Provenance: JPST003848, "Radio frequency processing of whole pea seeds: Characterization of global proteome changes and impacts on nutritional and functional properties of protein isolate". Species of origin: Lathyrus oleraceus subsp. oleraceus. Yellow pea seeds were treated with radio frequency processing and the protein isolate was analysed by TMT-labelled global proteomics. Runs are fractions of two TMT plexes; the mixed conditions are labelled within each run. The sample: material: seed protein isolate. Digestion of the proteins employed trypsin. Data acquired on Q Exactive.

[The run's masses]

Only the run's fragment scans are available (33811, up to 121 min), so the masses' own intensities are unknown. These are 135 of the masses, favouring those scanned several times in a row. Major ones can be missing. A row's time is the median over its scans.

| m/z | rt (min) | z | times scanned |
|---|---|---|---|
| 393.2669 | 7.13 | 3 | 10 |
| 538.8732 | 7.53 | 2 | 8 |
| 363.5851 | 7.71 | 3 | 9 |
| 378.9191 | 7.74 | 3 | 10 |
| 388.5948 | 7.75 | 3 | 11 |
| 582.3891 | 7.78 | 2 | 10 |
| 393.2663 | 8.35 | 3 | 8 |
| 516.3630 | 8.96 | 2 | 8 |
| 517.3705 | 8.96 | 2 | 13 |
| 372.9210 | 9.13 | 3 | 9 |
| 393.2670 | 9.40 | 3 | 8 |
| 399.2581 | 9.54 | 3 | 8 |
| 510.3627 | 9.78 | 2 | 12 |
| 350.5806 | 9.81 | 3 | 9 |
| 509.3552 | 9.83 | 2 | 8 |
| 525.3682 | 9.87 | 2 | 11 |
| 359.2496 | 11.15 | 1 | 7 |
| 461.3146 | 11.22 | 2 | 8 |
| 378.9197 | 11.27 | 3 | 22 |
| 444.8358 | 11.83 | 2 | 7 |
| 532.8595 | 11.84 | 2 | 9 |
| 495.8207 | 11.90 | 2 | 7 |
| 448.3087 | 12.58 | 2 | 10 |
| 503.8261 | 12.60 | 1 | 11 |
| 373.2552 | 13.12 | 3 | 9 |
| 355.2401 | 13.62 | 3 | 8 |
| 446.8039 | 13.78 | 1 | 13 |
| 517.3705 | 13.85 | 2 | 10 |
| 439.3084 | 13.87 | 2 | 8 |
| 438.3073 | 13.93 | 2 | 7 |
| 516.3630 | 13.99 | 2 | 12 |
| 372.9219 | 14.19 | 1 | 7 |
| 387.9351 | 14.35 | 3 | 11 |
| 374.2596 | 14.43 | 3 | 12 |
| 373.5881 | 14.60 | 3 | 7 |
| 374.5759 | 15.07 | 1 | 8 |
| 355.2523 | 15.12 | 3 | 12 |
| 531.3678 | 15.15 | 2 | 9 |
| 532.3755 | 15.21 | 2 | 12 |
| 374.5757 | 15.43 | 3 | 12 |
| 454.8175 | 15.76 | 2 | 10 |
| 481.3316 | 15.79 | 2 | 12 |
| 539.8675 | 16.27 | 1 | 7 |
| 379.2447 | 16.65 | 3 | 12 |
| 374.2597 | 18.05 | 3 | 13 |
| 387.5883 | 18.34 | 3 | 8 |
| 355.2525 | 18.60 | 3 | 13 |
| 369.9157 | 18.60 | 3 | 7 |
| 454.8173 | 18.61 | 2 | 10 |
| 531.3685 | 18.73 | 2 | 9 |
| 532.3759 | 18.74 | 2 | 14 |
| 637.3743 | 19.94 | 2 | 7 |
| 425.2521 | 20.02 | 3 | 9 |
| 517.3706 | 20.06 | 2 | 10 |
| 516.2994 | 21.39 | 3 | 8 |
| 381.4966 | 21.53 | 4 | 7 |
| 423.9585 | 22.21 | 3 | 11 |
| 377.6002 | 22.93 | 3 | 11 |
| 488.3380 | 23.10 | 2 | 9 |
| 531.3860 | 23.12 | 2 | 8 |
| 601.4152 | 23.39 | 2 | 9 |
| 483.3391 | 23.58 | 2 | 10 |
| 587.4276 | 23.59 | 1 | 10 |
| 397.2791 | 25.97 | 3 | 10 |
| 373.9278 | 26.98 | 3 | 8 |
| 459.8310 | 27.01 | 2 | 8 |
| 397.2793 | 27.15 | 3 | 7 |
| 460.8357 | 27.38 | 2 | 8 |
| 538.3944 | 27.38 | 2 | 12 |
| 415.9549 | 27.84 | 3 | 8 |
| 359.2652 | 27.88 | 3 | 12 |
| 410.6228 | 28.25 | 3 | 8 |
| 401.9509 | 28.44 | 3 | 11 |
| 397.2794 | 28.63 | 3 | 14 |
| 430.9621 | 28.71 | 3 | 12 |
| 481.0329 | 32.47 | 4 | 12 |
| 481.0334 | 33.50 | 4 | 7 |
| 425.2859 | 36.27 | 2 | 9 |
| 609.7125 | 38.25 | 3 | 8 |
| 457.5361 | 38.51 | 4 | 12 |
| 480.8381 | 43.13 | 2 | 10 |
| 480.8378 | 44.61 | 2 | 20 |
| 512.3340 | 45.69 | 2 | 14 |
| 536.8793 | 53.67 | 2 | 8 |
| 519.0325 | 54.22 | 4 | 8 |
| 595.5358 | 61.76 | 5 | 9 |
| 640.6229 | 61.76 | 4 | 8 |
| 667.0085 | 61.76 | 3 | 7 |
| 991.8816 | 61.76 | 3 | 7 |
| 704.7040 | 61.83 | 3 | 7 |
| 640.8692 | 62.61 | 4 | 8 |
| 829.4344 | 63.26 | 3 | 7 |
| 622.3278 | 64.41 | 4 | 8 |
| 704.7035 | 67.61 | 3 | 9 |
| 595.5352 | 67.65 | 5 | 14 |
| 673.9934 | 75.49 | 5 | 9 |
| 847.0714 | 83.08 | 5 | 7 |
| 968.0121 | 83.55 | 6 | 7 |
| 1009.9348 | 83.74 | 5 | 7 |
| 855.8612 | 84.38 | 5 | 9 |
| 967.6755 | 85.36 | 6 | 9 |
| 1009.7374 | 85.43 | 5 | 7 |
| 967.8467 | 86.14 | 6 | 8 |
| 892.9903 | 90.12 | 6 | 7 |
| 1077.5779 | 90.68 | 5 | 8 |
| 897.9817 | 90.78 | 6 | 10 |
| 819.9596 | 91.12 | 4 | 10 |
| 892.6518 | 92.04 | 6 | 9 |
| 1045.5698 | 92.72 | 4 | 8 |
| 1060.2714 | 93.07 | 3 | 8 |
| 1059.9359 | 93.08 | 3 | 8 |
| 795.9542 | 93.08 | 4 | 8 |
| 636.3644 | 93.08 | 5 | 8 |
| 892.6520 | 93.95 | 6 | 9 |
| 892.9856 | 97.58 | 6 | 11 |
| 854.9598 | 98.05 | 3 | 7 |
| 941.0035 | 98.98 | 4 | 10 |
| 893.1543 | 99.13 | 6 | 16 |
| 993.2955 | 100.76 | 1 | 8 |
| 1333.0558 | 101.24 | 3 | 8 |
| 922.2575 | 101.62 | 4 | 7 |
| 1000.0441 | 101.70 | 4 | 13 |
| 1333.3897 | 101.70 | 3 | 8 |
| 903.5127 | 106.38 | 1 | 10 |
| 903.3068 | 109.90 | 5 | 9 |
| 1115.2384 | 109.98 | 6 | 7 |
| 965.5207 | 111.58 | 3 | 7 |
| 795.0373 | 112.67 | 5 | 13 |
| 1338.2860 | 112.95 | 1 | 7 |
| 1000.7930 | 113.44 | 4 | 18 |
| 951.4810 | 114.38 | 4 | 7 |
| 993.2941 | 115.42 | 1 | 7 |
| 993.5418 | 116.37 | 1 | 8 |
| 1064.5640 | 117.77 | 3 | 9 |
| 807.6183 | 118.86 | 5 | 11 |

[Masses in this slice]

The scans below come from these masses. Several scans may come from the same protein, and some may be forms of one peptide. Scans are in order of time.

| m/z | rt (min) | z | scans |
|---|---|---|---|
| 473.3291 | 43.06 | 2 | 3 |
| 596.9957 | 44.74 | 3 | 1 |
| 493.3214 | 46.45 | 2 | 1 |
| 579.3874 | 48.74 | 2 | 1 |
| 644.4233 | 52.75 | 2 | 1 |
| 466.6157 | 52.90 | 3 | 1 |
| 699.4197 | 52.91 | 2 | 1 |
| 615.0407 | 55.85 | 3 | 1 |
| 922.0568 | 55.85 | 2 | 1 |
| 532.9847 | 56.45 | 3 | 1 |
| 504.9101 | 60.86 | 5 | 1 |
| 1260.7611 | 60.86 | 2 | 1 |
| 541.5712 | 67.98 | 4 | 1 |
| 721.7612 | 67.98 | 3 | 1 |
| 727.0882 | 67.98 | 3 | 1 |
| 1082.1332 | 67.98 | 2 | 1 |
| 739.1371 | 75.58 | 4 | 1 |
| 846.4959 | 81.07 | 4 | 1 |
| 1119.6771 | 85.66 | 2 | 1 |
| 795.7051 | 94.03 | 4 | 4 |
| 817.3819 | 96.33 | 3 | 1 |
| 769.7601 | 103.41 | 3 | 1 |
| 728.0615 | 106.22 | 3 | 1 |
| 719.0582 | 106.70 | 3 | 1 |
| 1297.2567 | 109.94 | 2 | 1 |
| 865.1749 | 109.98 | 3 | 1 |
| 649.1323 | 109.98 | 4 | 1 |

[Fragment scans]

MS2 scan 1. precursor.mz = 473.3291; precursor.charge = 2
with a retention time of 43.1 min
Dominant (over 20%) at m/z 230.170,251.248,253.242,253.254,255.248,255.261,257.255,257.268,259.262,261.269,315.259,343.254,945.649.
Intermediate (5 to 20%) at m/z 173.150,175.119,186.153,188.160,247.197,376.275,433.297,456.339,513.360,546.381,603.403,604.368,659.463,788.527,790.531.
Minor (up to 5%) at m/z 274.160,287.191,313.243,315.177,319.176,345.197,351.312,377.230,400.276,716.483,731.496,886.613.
Top hit: no peptide assigned

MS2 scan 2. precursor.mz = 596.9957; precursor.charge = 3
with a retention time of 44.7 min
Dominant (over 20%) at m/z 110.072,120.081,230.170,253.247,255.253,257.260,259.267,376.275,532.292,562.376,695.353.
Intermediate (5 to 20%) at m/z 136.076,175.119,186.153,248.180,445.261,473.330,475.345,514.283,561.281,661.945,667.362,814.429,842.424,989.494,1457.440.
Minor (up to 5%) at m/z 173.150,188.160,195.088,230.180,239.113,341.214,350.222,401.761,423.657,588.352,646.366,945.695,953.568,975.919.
Top hit: (+229.16)-SQSYFFTHSVK(+229.16)
Confidence in the match: 99%
From: ER membrane protein complex subunit 1 (KIW84_050750, A0A9D4WM46)
Ion assignments: {"H immonium": 110.072, "F immonium": 120.081, "Y immonium": 136.076, "intact tag": 230.170, "y4-18^2": 341.214, "y4^2": 350.222, "y1": 376.275, "b2": 445.261, "y2": 475.345, "b3-18": 514.283, "b3": 532.292, "y3": 562.376, "a4": 667.362, "b4": 695.353, "a5": 814.429, "b5": 842.424, "b6": 989.494}

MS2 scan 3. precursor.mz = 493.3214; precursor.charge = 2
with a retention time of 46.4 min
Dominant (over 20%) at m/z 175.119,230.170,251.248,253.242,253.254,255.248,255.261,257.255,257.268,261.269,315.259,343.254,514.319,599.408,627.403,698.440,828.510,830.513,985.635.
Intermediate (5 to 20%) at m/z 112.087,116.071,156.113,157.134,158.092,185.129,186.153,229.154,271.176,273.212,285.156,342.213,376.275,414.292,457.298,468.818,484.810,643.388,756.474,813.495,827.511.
Top hit: (+229.16)-LNGIALR
Confidence in the match: 90%
From: Glyceraldehyde-3-phosphate dehydrogenase A, chloroplastic (GAPA, P12858) (or a close relative)
Ion assignments: {"R-17 immonium": 112.087, "y1-17": 158.092, "y1": 175.119, "intact tag": 230.170, "y2-17": 271.176, "int(NGI)": 285.156, "a1": 315.259, "y3-17": 342.213, "b1": 343.254, "b2": 457.298, "parent-17^2": 484.810, "b3": 514.319, "a4": 599.408, "b4": 627.403, "y6": 643.388, "b5": 698.440, "parent": 985.635}

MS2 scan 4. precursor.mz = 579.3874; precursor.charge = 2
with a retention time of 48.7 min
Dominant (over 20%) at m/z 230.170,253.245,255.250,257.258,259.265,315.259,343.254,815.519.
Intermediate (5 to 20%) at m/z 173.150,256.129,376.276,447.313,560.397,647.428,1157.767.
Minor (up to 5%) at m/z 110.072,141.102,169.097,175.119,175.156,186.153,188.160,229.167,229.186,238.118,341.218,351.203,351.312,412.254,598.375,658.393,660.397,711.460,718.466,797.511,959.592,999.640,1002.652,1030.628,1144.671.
Top hit: (+229.16)-IPASLAK(+229.16)
Confidence in the match: 99%
From: Leucine-rich repeat-containing N-terminal plant-type domain-containing protein (KIW84_072468, A0A9D4VMD1)
Ion assignments: {"intact tag": 230.170, "int(PAS-18)": 238.118, "int(PAS)": 256.129, "a1": 315.259, "b1": 343.254, "y1": 376.276, "y2": 447.313, "y3": 560.397, "b4": 598.375, "y4": 647.428, "b5": 711.460, "y5": 718.466, "y6-18": 797.511, "y6": 815.519, "parent": 1157.767}

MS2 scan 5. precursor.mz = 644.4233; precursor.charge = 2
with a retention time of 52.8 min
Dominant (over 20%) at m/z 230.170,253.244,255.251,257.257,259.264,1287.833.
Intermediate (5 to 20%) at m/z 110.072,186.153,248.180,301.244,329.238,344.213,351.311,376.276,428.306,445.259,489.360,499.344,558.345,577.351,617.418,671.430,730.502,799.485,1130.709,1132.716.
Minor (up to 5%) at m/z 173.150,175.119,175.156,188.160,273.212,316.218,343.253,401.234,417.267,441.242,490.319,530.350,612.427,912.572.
Top hit: (+229.16)-NTLLQIK(+229.16)
Confidence in the match: 90%
From: Leucine-rich repeat-containing N-terminal plant-type domain-containing protein (KIW84_072468, A0A9D4VMD1)
Ion assignments: {"intact tag": 230.170, "a1": 316.218, "b1": 344.213, "y1": 376.276, "a2": 417.267, "b2": 445.259, "y2": 489.360, "a3": 530.350, "b3": 558.345, "y3": 617.418, "b4": 671.430, "y4": 730.502, "b5": 799.485, "b6": 912.572, "parent": 1287.833}

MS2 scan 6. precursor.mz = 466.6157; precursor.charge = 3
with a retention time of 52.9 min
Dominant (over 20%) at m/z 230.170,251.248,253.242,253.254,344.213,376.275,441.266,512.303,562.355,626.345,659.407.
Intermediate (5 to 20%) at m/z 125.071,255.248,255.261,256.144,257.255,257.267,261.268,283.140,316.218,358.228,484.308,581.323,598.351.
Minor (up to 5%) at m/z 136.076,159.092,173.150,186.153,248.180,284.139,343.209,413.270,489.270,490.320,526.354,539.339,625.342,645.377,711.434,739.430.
Top hit: (+229.16)-NPANLPWK(+229.16)
Confidence in the match: 99%
From: Glyceraldehyde-3-phosphate dehydrogenase A, chloroplastic (GAPA, P12858)
Ion assignments: {"W immonium": 159.092, "intact tag": 230.170, "int(PW-28)": 256.144, "int(PAN)": 283.140, "int(PW)": 284.139, "a1": 316.218, "b1": 344.213, "y1": 376.275, "a2": 413.270, "b2": 441.266, "a3": 484.308, "b3": 512.303, "y2": 562.355, "a4": 598.351, "b4": 626.345, "y3": 659.407, "a5": 711.434, "b5": 739.430}

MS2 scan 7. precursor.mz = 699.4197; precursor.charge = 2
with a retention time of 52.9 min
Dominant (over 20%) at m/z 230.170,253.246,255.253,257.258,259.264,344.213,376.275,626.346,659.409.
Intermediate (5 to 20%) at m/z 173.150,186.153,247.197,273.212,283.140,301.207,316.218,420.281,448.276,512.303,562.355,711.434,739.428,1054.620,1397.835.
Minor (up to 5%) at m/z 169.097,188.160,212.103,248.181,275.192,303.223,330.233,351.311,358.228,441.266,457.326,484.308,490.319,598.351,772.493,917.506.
The same neutral mass as scan 6, in a different charge state and at about the same time. The peaks in common include scan 6's b1, b2, b3, b4, b5, y1, y2 and y3.
Top hit: (+229.16)-NPANLPWK(+229.16)
Confidence in the match: 99%
From: Glyceraldehyde-3-phosphate dehydrogenase A, chloroplastic (GAPA, P12858)
Ion assignments: {"intact tag": 230.170, "int(PAN)": 283.140, "a1": 316.218, "b1": 344.213, "y1": 376.275, "b2": 441.266, "a3": 484.308, "b3": 512.303, "y2": 562.355, "a4": 598.351, "b4": 626.346, "y3": 659.409, "a5": 711.434, "b5": 739.428, "y4": 772.493, "y7": 1054.620, "parent": 1397.835}

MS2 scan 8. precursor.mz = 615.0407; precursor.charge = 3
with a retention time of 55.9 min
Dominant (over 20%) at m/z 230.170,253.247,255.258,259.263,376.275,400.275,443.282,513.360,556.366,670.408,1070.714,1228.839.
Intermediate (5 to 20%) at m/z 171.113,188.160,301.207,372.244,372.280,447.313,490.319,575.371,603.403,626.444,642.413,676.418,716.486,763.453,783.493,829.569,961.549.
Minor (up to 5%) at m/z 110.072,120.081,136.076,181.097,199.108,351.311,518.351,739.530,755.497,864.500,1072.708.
Top hit: (+229.16)-AAALNIVPTSTGAAK(+229.16)
Confidence in the match: 99%
From: Glyceraldehyde-3-phosphate dehydrogenase A, chloroplastic (GAPA, P12858) (or a close relative)
Ion assignments: {"intact tag": 230.170, "b1": 301.207, "b2": 372.244, "y1": 376.275, "b3": 443.282, "y2": 447.313, "y3": 518.351, "b4": 556.366, "y4": 575.371, "a5": 642.413, "b5": 670.408, "y5": 676.418, "a6": 755.497, "y6": 763.453, "b6": 783.493, "y7": 864.500, "y8": 961.549}

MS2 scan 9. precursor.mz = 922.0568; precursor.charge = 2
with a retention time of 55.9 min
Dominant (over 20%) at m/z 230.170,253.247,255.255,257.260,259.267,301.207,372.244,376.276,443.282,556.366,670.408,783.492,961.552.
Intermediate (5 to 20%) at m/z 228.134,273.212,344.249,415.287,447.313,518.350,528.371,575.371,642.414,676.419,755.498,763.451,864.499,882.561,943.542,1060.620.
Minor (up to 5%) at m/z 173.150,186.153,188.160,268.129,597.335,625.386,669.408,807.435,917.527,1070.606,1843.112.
The same neutral mass as scan 8, at another charge and at about the same time. Recurring here: scan 8's y1, y2, y3, y4, y5, y6, y7 and y8.
Top hit: (+229.16)-AAALNIVPTSTGAAK(+229.16)
Confidence in the match: 99%
From: Glyceraldehyde-3-phosphate dehydrogenase A, chloroplastic (GAPA, P12858) (or a close relative)
Ion assignments: {"int(LN)": 228.134, "intact tag": 230.170, "a1": 273.212, "b1": 301.207, "a2": 344.249, "b2": 372.244, "y1": 376.276, "a3": 415.287, "b3": 443.282, "y2": 447.313, "y3": 518.350, "a4": 528.371, "b4": 556.366, "y4": 575.371, "a5": 642.414, "b5": 670.408, "y5": 676.419, "a6": 755.498, "y6": 763.451, "b6": 783.492, "y7": 864.499, "b7": 882.561, "y8-18": 943.542, "y8": 961.552, "y9": 1060.620, "parent": 1843.112}

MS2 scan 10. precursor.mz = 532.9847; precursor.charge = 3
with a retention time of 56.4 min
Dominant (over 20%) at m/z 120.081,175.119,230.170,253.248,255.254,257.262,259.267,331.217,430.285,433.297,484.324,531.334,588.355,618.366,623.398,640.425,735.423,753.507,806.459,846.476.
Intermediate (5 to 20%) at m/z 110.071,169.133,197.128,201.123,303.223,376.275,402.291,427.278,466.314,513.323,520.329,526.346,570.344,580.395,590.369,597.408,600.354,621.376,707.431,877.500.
Top hit: (+229.16)-GITSFAAVTSGK(+229.16)
Confidence in the match: 99%
From: Dolichyl-diphosphooligosaccharide--protein glycosyltransferase subunit 2 (KIW84_032010, A0A9D5B1D2)
Ion assignments: {"F immonium": 120.081, "intact tag": 230.170, "y1": 376.275, "y2": 433.297, "y3": 520.329, "b4-18": 570.344, "b4": 588.355, "y4": 621.376, "a5": 707.431, "b5": 735.423, "b6": 806.459, "b7": 877.500}

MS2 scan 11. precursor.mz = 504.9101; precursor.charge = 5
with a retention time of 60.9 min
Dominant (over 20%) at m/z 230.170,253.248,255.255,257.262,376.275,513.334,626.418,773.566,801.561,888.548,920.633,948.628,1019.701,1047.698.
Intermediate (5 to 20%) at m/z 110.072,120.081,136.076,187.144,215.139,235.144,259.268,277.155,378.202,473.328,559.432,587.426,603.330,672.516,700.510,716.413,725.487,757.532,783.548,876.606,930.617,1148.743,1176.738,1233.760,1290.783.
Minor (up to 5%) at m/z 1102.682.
Top hit: (+229.16)-K(+229.16)LTFVEGGQTLYVLHK(+229.16)
Confidence in the match: 99%
From: ABA-responsive protein ABR18 (Q06930)
Ion assignments: {"H immonium": 110.072, "F immonium": 120.081, "Y immonium": 136.076, "int(LT-28)": 187.144, "int(LT)": 215.139, "intact tag": 230.170, "int(LY)": 277.155, "y1": 376.275, "int(TLY)": 378.202, "y2": 513.334, "a1": 559.432, "b1": 587.426, "y3": 626.418, "a2": 672.516, "b2": 700.510, "y4": 725.487, "a3": 773.566, "b3-18": 783.548, "b3": 801.561, "y5": 888.548, "a4": 920.633, "b4-18": 930.617, "b4": 948.628, "a5": 1019.701, "b5": 1047.698, "y7": 1102.682, "a6": 1148.743, "b6": 1176.738, "b7": 1233.760, "b8": 1290.783}

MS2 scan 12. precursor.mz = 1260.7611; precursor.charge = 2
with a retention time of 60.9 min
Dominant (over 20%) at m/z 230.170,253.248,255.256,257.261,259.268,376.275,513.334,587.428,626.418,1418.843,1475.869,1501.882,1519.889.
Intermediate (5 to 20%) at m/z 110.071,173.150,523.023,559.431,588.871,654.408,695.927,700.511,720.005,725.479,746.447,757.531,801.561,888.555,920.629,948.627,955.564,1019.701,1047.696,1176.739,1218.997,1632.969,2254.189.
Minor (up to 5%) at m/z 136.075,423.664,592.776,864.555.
The same neutral mass as scan 11, in a different charge state and at about the same time. Recurring here: scan 11's b4, b5, b6, y1, y2, y3, y4 and y5.
Top hit: (+229.16)-K(+229.16)LTFVEGGQTLYVLHK(+229.16)
Confidence in the match: 99%
From: ABA-responsive protein ABR18 (Q06930)
Ion assignments: {"H immonium": 110.071, "Y immonium": 136.075, "intact tag": 230.170, "y1": 376.275, "y2": 513.334, "a1": 559.431, "b1": 587.428, "y3": 626.418, "b2": 700.511, "y4": 725.479, "b3": 801.561, "y5": 888.555, "a4": 920.629, "b4": 948.627, "a5": 1019.701, "b5": 1047.696, "b6": 1176.739, "b9": 1418.843, "b10-18": 1501.882, "b10": 1519.889, "b11": 1632.969}

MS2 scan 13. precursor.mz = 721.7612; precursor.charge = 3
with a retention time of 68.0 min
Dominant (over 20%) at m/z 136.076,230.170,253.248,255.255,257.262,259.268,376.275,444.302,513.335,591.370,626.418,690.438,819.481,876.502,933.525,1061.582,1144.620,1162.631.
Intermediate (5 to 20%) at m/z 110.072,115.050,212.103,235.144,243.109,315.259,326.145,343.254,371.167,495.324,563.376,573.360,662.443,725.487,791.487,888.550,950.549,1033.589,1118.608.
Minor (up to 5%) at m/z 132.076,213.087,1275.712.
Compared with scan 12, this peptide measures about 357.25 Da lighter. The peaks in common include that scan's y1, y2, y3, y4 and y5. Moved by the same mass: that scan's b4 to 591.370 (b3 here), b5 to 690.438 (b4 here), b6 to 819.481 (b5 here), b9 to 1061.582 (b8 here), b10 to 1162.631 (b9 here).
Top hit: (+229.16)-LTFVEGGQTLYVLHK(+229.16)
Confidence in the match: 99%
From: ABA-responsive protein ABR18 (Q06930)
Ion assignments: {"H immonium": 110.072, "int(GG)": 115.050, "Y immonium": 136.076, "intact tag": 230.170, "int(GGQ)": 243.109, "a1": 315.259, "b1": 343.254, "y1": 376.275, "b2": 444.302, "y2-18": 495.324, "y2": 513.335, "a3": 563.376, "b3-18": 573.360, "b3": 591.370, "y3": 626.418, "a4": 662.443, "b4": 690.438, "y4": 725.487, "a5": 791.487, "b5": 819.481, "b6": 876.502, "y5": 888.550, "b7": 933.525, "a8": 1033.589, "b8": 1061.582, "b9-18": 1144.620, "b9": 1162.631, "b10": 1275.712}

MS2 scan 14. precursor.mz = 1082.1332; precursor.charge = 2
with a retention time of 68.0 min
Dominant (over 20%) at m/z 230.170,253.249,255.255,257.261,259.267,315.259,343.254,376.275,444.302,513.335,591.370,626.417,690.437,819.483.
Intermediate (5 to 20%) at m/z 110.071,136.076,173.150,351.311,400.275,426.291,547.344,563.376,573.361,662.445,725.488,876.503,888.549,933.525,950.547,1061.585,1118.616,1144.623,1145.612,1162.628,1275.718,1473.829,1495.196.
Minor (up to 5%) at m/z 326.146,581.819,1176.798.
The same neutral mass as scan 13, in a different charge state and at about the same time. The peaks in common include that scan's b8, b9, b10, y1, y2, y3, y4 and y5.
Top hit: (+229.16)-LTFVEGGQTLYVLHK(+229.16)
Confidence in the match: 99%
From: ABA-responsive protein ABR18 (Q06930)
Ion assignments: {"H immonium": 110.071, "Y immonium": 136.076, "intact tag": 230.170, "a1": 315.259, "b1": 343.254, "y1": 376.275, "b2-18": 426.291, "b2": 444.302, "y2": 513.335, "a3": 563.376, "b3-18": 573.361, "b3": 591.370, "y3": 626.417, "a4": 662.445, "b4": 690.437, "y4": 725.488, "b5": 819.483, "b6": 876.503, "y5": 888.549, "b7": 933.525, "b8": 1061.585, "b9-18": 1144.623, "b9-17": 1145.612, "b9": 1162.628, "b10": 1275.718, "y11": 1473.829}

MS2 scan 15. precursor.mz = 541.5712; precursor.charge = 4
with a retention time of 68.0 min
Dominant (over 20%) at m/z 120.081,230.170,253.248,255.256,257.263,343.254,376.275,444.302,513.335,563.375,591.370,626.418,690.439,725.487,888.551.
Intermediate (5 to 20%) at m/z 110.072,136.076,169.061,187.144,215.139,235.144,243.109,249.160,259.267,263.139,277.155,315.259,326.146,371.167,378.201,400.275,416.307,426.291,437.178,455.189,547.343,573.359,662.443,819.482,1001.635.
Same neutral mass as scan 14, in a different charge state and at about the same time. Recurring here: that scan's b3, b4, b5, y1, y2, y3, y4 and y5.
Top hit: (+229.16)-LTFVEGGQTLYVLHK(+229.16)
Confidence in the match: 99%
From: ABA-responsive protein ABR18 (Q06930)
Ion assignments: {"H immonium": 110.072, "F immonium": 120.081, "Y immonium": 136.076, "int(TL-28)": 187.144, "int(TL)": 215.139, "intact tag": 230.170, "int(YV-28)": 235.144, "int(GGQ)": 243.109, "int(LY-28)": 249.160, "int(YV)": 263.139, "int(LY)": 277.155, "a1": 315.259, "b1": 343.254, "y1": 376.275, "int(TLY)": 378.201, "a2": 416.307, "b2-18": 426.291, "b2": 444.302, "y2": 513.335, "a3": 563.375, "b3-18": 573.359, "b3": 591.370, "y3": 626.418, "a4": 662.443, "b4": 690.439, "y4": 725.487, "b5": 819.482, "y5": 888.551, "y6": 1001.635}

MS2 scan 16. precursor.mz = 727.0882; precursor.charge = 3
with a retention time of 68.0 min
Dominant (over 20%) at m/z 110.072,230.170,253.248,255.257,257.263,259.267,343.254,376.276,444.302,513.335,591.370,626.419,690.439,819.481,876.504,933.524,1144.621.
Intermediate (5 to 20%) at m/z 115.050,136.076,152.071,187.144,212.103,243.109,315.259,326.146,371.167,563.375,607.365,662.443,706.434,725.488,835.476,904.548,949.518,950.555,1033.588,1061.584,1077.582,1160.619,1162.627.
Top hit: no confident match

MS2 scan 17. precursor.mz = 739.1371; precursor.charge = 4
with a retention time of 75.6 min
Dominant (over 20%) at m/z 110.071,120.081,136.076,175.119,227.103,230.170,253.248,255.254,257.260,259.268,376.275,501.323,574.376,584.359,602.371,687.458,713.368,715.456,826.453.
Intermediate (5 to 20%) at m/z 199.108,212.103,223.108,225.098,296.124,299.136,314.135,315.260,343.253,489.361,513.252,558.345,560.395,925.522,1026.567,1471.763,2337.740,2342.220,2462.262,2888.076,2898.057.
Top hit: (+229.16)-LTGTIPESYGSFPNSFTVLSLSHNR
Confidence in the match: 90%
From: Leucine-rich repeat-containing N-terminal plant-type domain-containing protein (KIW84_072468, A0A9D4VMD1)
Ion assignments: {"H immonium": 110.071, "F immonium": 120.081, "Y immonium": 136.076, "y1": 175.119, "int(PE-28)": 199.108, "int(PN)": 212.103, "int(SH)": 225.098, "int(PE)": 227.103, "intact tag": 230.170, "int(PES-18)": 296.124, "int(PNS)": 299.136, "int(PES)": 314.135, "a1": 315.260, "b1": 343.253, "b3": 501.323, "y4": 513.252, "a4": 574.376, "b4-18": 584.359, "b4": 602.371, "a5": 687.458, "y6": 713.368, "b5": 715.456, "y7": 826.453, "y8": 925.522, "y9": 1026.567, "y13": 1471.763}

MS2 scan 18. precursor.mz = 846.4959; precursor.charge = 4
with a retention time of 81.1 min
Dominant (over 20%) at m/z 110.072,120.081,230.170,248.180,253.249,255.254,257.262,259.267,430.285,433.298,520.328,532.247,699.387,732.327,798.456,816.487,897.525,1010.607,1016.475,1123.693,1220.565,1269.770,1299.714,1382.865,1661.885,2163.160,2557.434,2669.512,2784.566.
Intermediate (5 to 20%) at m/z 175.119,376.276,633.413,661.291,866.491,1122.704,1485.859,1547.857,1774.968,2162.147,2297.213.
Top hit: (+229.16)-SK(+229.16)PHTIFLLQHTDADYILVVLSGK(+229.16)
Confidence in the match: 40%
Ion assignments: {"H immonium": 110.072, "F immonium": 120.081, "intact tag": 230.170, "y1": 376.276, "y2": 433.298, "y3": 520.328, "y4": 633.413, "b6": 1122.704, "b7": 1269.770, "b8": 1382.865}

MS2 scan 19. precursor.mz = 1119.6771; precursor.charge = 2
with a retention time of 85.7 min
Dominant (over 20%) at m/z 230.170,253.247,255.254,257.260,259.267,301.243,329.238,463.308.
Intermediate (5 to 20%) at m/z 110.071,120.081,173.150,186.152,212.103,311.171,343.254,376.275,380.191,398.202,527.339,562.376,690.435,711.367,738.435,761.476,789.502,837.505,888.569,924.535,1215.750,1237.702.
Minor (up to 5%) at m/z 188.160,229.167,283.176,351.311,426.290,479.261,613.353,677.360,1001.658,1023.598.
Top hit: (+229.16)-VPTPNVSVVDLVVQVSK(+229.16)
Confidence in the match: 99%
From: Glyceraldehyde-3-phosphate dehydrogenase A, chloroplastic (GAPA, P12858)
Ion assignments: {"intact tag": 230.170, "a1": 301.243, "int(PNV)": 311.171, "b1": 329.238, "y1": 376.275, "int(PNVS)": 398.202, "b2": 426.290, "y2": 463.308, "b3": 527.339, "y3": 562.376, "y4": 690.435, "b5": 738.435, "y5": 789.502, "b6": 837.505, "y6": 888.569, "b7": 924.535, "y7": 1001.658, "b8": 1023.598, "y9": 1215.750, "b10": 1237.702}

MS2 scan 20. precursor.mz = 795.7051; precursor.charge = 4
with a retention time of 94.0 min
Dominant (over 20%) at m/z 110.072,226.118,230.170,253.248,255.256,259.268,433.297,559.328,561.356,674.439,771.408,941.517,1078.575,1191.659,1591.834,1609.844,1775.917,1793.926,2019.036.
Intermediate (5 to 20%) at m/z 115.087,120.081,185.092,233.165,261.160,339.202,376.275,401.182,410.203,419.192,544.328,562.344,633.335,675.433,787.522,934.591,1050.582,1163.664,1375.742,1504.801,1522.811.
Top hit: no reliable match
Part of the spectrum fits: (+229.16)-TIDPNGLHLPSFSPSPQLIFIIQGK(+229.16), charge 4, m/z 795.21; its peaks: y1 376.275, y2 433.297, b3 559.328, y3 561.356, y4 674.439, y5 787.522, y6 934.591

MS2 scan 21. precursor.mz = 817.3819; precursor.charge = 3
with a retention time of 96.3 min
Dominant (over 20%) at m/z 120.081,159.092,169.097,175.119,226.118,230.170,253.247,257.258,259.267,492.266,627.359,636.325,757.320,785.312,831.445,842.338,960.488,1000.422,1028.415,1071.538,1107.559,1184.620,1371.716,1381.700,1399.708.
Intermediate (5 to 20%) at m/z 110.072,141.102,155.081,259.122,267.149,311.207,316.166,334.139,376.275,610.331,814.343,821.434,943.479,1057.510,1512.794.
Top hit: [+229.1629]-FDSGC[+45.9877]GWPAFFEGFPGAINR
Confidence in the match: 90%
From: Peptide-methionine (R)-S-oxide reductase (KIW84_014995, A0A9D5H0B9)
Ion assignments: {"F immonium": 120.081, "int(PA-28)": 141.102, "int(PG)": 155.081, "W immonium": 159.092, "int(PA)": 169.097, "y1": 175.119, "int(PGA)": 226.118, "intact tag": 230.170, "int(PAF)": 316.166, "int(FEG)": 334.139, "b2": 492.266, "y6-17": 610.331, "y6": 627.359, "b4": 636.325, "a5": 757.320, "b5": 785.312, "a6": 814.343, "y8": 831.445, "b6": 842.338, "y9": 960.488, "a7": 1000.422, "b7": 1028.415, "y10": 1107.559}

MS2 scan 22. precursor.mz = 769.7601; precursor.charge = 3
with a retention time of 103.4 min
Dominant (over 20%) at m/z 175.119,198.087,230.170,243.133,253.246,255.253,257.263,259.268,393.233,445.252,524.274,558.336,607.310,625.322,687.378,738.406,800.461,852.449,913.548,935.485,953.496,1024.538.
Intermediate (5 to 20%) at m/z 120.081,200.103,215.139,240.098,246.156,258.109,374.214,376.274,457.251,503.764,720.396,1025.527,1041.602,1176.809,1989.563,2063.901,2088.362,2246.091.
Top hit: (+229.16)-YMTINTAIEQLLEIAQAR
Confidence in the match: 99%
From: diphthine methyl ester synthase (KIW84_050440, A0A9D4WJL2)
Ion assignments: {"y1": 175.119, "int(AQ)": 200.103, "int(TI)": 215.139, "intact tag": 230.170, "int(EQ-18)": 240.098, "int(IE)": 243.133, "y2": 246.156, "int(EQ)": 258.109, "y3": 374.214, "b1": 393.233, "y4": 445.252, "b2": 524.274, "y5": 558.336, "b3-18": 607.310, "b3": 625.322, "y6": 687.378, "b4-18": 720.396, "b4": 738.406, "y7": 800.461, "b5": 852.449, "y8": 913.548, "b6-18": 935.485, "b6": 953.496, "b7": 1024.538, "y9": 1041.602}

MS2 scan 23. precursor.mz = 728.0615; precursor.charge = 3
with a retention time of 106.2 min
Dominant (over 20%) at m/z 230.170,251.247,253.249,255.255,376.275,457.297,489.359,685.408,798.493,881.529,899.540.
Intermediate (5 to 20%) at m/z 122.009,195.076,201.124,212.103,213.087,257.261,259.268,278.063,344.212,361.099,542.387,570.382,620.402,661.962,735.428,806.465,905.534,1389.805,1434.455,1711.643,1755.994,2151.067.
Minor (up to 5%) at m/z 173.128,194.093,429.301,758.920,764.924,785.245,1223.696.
Top hit: [+229.1629]-NLLDLTC[+45.9877]QTVADMIK[+229.1629]
Confidence in the match: 90%
From: a variant or close relative of SKP1-like protein (KIW84_024450, A0A9D4YHQ6)
Ion assignments: {"int(TV-28)": 173.128, "int(TV)": 201.124, "intact tag": 230.170, "int(C[+45.9877]Q)": 278.063, "b1": 344.212, "y1": 376.275, "a2": 429.301, "b2": 457.297, "y2": 489.359, "a3": 542.387, "b3": 570.382, "y3": 620.402, "b4": 685.408, "y4": 735.428, "b5": 798.493, "y5": 806.465, "b6-18": 881.529, "b6": 899.540, "y6": 905.534}

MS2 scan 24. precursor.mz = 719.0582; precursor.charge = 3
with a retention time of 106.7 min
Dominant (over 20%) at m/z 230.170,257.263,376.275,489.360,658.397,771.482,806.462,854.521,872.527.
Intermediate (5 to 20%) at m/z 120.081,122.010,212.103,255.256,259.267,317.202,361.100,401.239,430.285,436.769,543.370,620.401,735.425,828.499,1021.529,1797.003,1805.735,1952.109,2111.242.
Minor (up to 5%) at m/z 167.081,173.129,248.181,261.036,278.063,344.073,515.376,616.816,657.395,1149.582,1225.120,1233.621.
Top hit: [+229.1629]-SLLDLTC[+45.9877]QTVADMIK[+229.1629]
Confidence in the match: 90%
From: SKP1-like protein (KIW84_024450, A0A9D4YHQ6)
Ion assignments: {"intact tag": 230.170, "int(C[+45.9877]Q)": 278.063, "b1": 317.202, "y1": 376.275, "b2": 430.285, "y2": 489.360, "a3": 515.376, "b3": 543.370, "y3": 620.401, "b4": 658.397, "y4": 735.425, "b5": 771.482, "y5": 806.462, "b6-18": 854.521, "b6": 872.527, "b7": 1021.529, "b8": 1149.582}

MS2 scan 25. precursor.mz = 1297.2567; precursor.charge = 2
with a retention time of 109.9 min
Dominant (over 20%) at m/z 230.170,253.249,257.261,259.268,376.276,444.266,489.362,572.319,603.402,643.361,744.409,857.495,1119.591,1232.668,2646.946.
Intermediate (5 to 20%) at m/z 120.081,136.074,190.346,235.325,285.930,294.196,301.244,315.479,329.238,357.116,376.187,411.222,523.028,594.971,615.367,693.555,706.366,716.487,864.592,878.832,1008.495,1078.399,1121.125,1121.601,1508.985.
Top hit: (+229.16)-VDQATLFDLILAANYLNIK(+229.16)
Confidence in the match: 99%
From: SKP1-like protein (KIW84_024450, A0A9D4YHQ6)
Ion assignments: {"F immonium": 120.081, "Y immonium": 136.074, "intact tag": 230.170, "a1": 301.244, "b1": 329.238, "int(LFD)": 376.187, "y1": 376.276, "b2": 444.266, "y2": 489.362, "b3": 572.319, "y3": 603.402, "a4": 615.367, "b4": 643.361, "y4": 716.487, "b5": 744.409, "b6": 857.495, "b8": 1119.591, "b9": 1232.668}

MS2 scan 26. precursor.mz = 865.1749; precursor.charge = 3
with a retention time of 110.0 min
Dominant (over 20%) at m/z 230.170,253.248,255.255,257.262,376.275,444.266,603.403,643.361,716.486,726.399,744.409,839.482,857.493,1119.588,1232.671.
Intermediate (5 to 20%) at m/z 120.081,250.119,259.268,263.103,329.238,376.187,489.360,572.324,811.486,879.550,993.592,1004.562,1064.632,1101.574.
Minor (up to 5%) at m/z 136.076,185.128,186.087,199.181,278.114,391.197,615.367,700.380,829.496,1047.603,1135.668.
Same neutral mass as scan 25, in a different charge state and at about the same time. Shared peaks include that scan's b5, b6, b8, b9, y1, y2, y3 and y4.
Top hit: (+229.16)-VDQATLFDLILAANYLNIK(+229.16)
Confidence in the match: 99%
From: SKP1-like protein (KIW84_024450, A0A9D4YHQ6)
Ion assignments: {"F immonium": 120.081, "Y immonium": 136.076, "int(LA)": 185.128, "int(AN)": 186.087, "intact tag": 230.170, "int(NY-28)": 250.119, "int(FD)": 263.103, "int(NY)": 278.114, "b1": 329.238, "int(LFD)": 376.187, "y1": 376.275, "int(NYL)": 391.197, "b2": 444.266, "y2": 489.360, "b3": 572.324, "y3": 603.403, "a4": 615.367, "b4": 643.361, "y4": 716.486, "b5-18": 726.399, "b5": 744.409, "a6": 829.496, "b6-18": 839.482, "b6": 857.493, "y5": 879.550, "y6": 993.592, "b7": 1004.562, "y7-17": 1047.603, "y7": 1064.632, "b8-18": 1101.574, "b8": 1119.588, "y8": 1135.668, "b9": 1232.671}

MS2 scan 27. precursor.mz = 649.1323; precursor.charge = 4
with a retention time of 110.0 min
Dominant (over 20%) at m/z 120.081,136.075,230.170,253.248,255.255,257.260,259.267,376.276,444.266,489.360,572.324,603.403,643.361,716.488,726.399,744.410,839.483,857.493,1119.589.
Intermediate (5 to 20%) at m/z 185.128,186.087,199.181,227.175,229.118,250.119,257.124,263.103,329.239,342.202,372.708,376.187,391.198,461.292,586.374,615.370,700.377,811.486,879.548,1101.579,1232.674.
The same neutral mass as scan 25, at another charge and at about the same time. Shared peaks include scan 25's b5, b6, b8, b9, y1, y2, y3 and y4.
Top hit: (+229.16)-VDQATLFDLILAANYLNIK(+229.16)
Confidence in the match: 99%
From: SKP1-like protein (KIW84_024450, A0A9D4YHQ6)
Ion assignments: {"F immonium": 120.081, "Y immonium": 136.075, "int(LA)": 185.128, "int(AN)": 186.087, "int(LI-28)": 199.181, "int(LI)": 227.175, "int(DL)": 229.118, "intact tag": 230.170, "int(AAN)": 257.124, "int(FD)": 263.103, "b1": 329.239, "int(DLI)": 342.202, "int(LFD)": 376.187, "y1": 376.276, "int(NYL)": 391.198, "b2": 444.266, "y2": 489.360, "b3": 572.324, "y3-17": 586.374, "y3": 603.403, "a4": 615.370, "b4": 643.361, "y4": 716.488, "b5-18": 726.399, "b5": 744.410, "b6-18": 839.483, "b6": 857.493, "y5": 879.548, "b8-18": 1101.579, "b8": 1119.589, "b9": 1232.674}

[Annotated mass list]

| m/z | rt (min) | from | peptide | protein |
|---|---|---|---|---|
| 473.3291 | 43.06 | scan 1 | unknown | - |
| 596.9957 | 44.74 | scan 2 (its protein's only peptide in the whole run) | (+229.16)-SQSYFFTHSVK(+229.16) | ER membrane protein complex subunit 1 (A0A9D4WM46) (rests on one peptide) |
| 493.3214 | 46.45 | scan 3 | (+229.16)-LNGIALR | GAPA (or a close relative) |
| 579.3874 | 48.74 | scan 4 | (+229.16)-IPASLAK(+229.16) | Leucine-rich repeat-containing N-terminal plant-type domain-containing protein (A0A9D4VMD1) |
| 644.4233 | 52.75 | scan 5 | (+229.16)-NTLLQIK(+229.16) | Leucine-rich repeat-containing N-terminal plant-type domain-containing protein (A0A9D4VMD1) |
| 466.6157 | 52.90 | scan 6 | (+229.16)-NPANLPWK(+229.16) | GAPA |
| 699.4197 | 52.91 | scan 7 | (+229.16)-NPANLPWK(+229.16) | GAPA |
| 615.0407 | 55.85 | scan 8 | (+229.16)-AAALNIVPTSTGAAK(+229.16) | GAPA (or a close relative) |
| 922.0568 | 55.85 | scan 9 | (+229.16)-AAALNIVPTSTGAAK(+229.16) | GAPA (or a close relative) |
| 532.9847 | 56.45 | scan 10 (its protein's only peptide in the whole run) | (+229.16)-GITSFAAVTSGK(+229.16) | Dolichyl-diphosphooligosaccharide--protein glycosyltransferase subunit 2 (A0A9D5B1D2) (rests on one peptide) |
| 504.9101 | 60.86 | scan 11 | (+229.16)-K(+229.16)LTFVEGGQTLYVLHK(+229.16) | ABA-responsive protein ABR18 (Q06930) |
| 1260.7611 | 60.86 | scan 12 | (+229.16)-K(+229.16)LTFVEGGQTLYVLHK(+229.16) | ABA-responsive protein ABR18 (Q06930) |
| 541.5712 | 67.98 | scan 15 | (+229.16)-LTFVEGGQTLYVLHK(+229.16) | ABA-responsive protein ABR18 (Q06930) |
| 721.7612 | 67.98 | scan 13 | (+229.16)-LTFVEGGQTLYVLHK(+229.16) | ABA-responsive protein ABR18 (Q06930) |
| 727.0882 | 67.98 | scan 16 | unknown | - |
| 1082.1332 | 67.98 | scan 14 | (+229.16)-LTFVEGGQTLYVLHK(+229.16) | ABA-responsive protein ABR18 (Q06930) |
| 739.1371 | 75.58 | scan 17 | (+229.16)-LTGTIPESYGSFPNSFTVLSLSHNR | Leucine-rich repeat-containing N-terminal plant-type domain-containing protein (A0A9D4VMD1) |
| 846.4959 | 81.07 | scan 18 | (+229.16)-SK(+229.16)PHTIFLLQHTDADYILVVLSGK(+229.16) (only a guess) | - |
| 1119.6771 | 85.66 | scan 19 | (+229.16)-VPTPNVSVVDLVVQVSK(+229.16) | GAPA |
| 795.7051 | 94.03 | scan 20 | unknown | - |
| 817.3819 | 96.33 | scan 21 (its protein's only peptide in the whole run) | [+229.1629]-FDSGC[+45.9877]GWPAFFEGFPGAINR | Peptide-methionine (R)-S-oxide reductase (A0A9D5H0B9) (rests on one peptide) |
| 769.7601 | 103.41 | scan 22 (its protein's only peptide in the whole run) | (+229.16)-YMTINTAIEQLLEIAQAR | diphthine methyl ester synthase (A0A9D4WJL2) (rests on one peptide) |
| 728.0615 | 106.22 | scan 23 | [+229.1629]-NLLDLTC[+45.9877]QTVADMIK[+229.1629] | a variant or close relative of SKP1-like protein (A0A9D4YHQ6) |
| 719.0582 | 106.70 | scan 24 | [+229.1629]-SLLDLTC[+45.9877]QTVADMIK[+229.1629] | SKP1-like protein (A0A9D4YHQ6) |
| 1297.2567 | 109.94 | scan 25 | (+229.16)-VDQATLFDLILAANYLNIK(+229.16) | SKP1-like protein (A0A9D4YHQ6) |
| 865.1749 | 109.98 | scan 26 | (+229.16)-VDQATLFDLILAANYLNIK(+229.16) | SKP1-like protein (A0A9D4YHQ6) |
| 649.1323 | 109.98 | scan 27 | (+229.16)-VDQATLFDLILAANYLNIK(+229.16) | SKP1-like protein (A0A9D4YHQ6) |

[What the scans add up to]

- Scans 3, 6, 7, 8, 9 and 19: 4 peptides of Glyceraldehyde-3-phosphate dehydrogenase A, chloroplastic (GAPA, P12858). These scans cover residues 150-157, 270-284 and 297-320 of its 405 residues. 2 of the peptides could also come from a close relative.
- Scans 4, 5 and 17: 3 peptides of Leucine-rich repeat-containing N-terminal plant-type domain-containing protein (KIW84_072468, A0A9D4VMD1). These scans cover residues 33-39, 184-208 and 213-219 of its 337 residues.
- Scans 11, 12, 13, 14 and 15: 2 peptides of ABA-responsive protein ABR18 (Q06930). These scans cover residues 55-70 of its 158 residues.
- Scans 23, 24, 25, 26 and 27: 3 peptides of SKP1-like protein (KIW84_024450, A0A9D4YHQ6) or of its close relatives.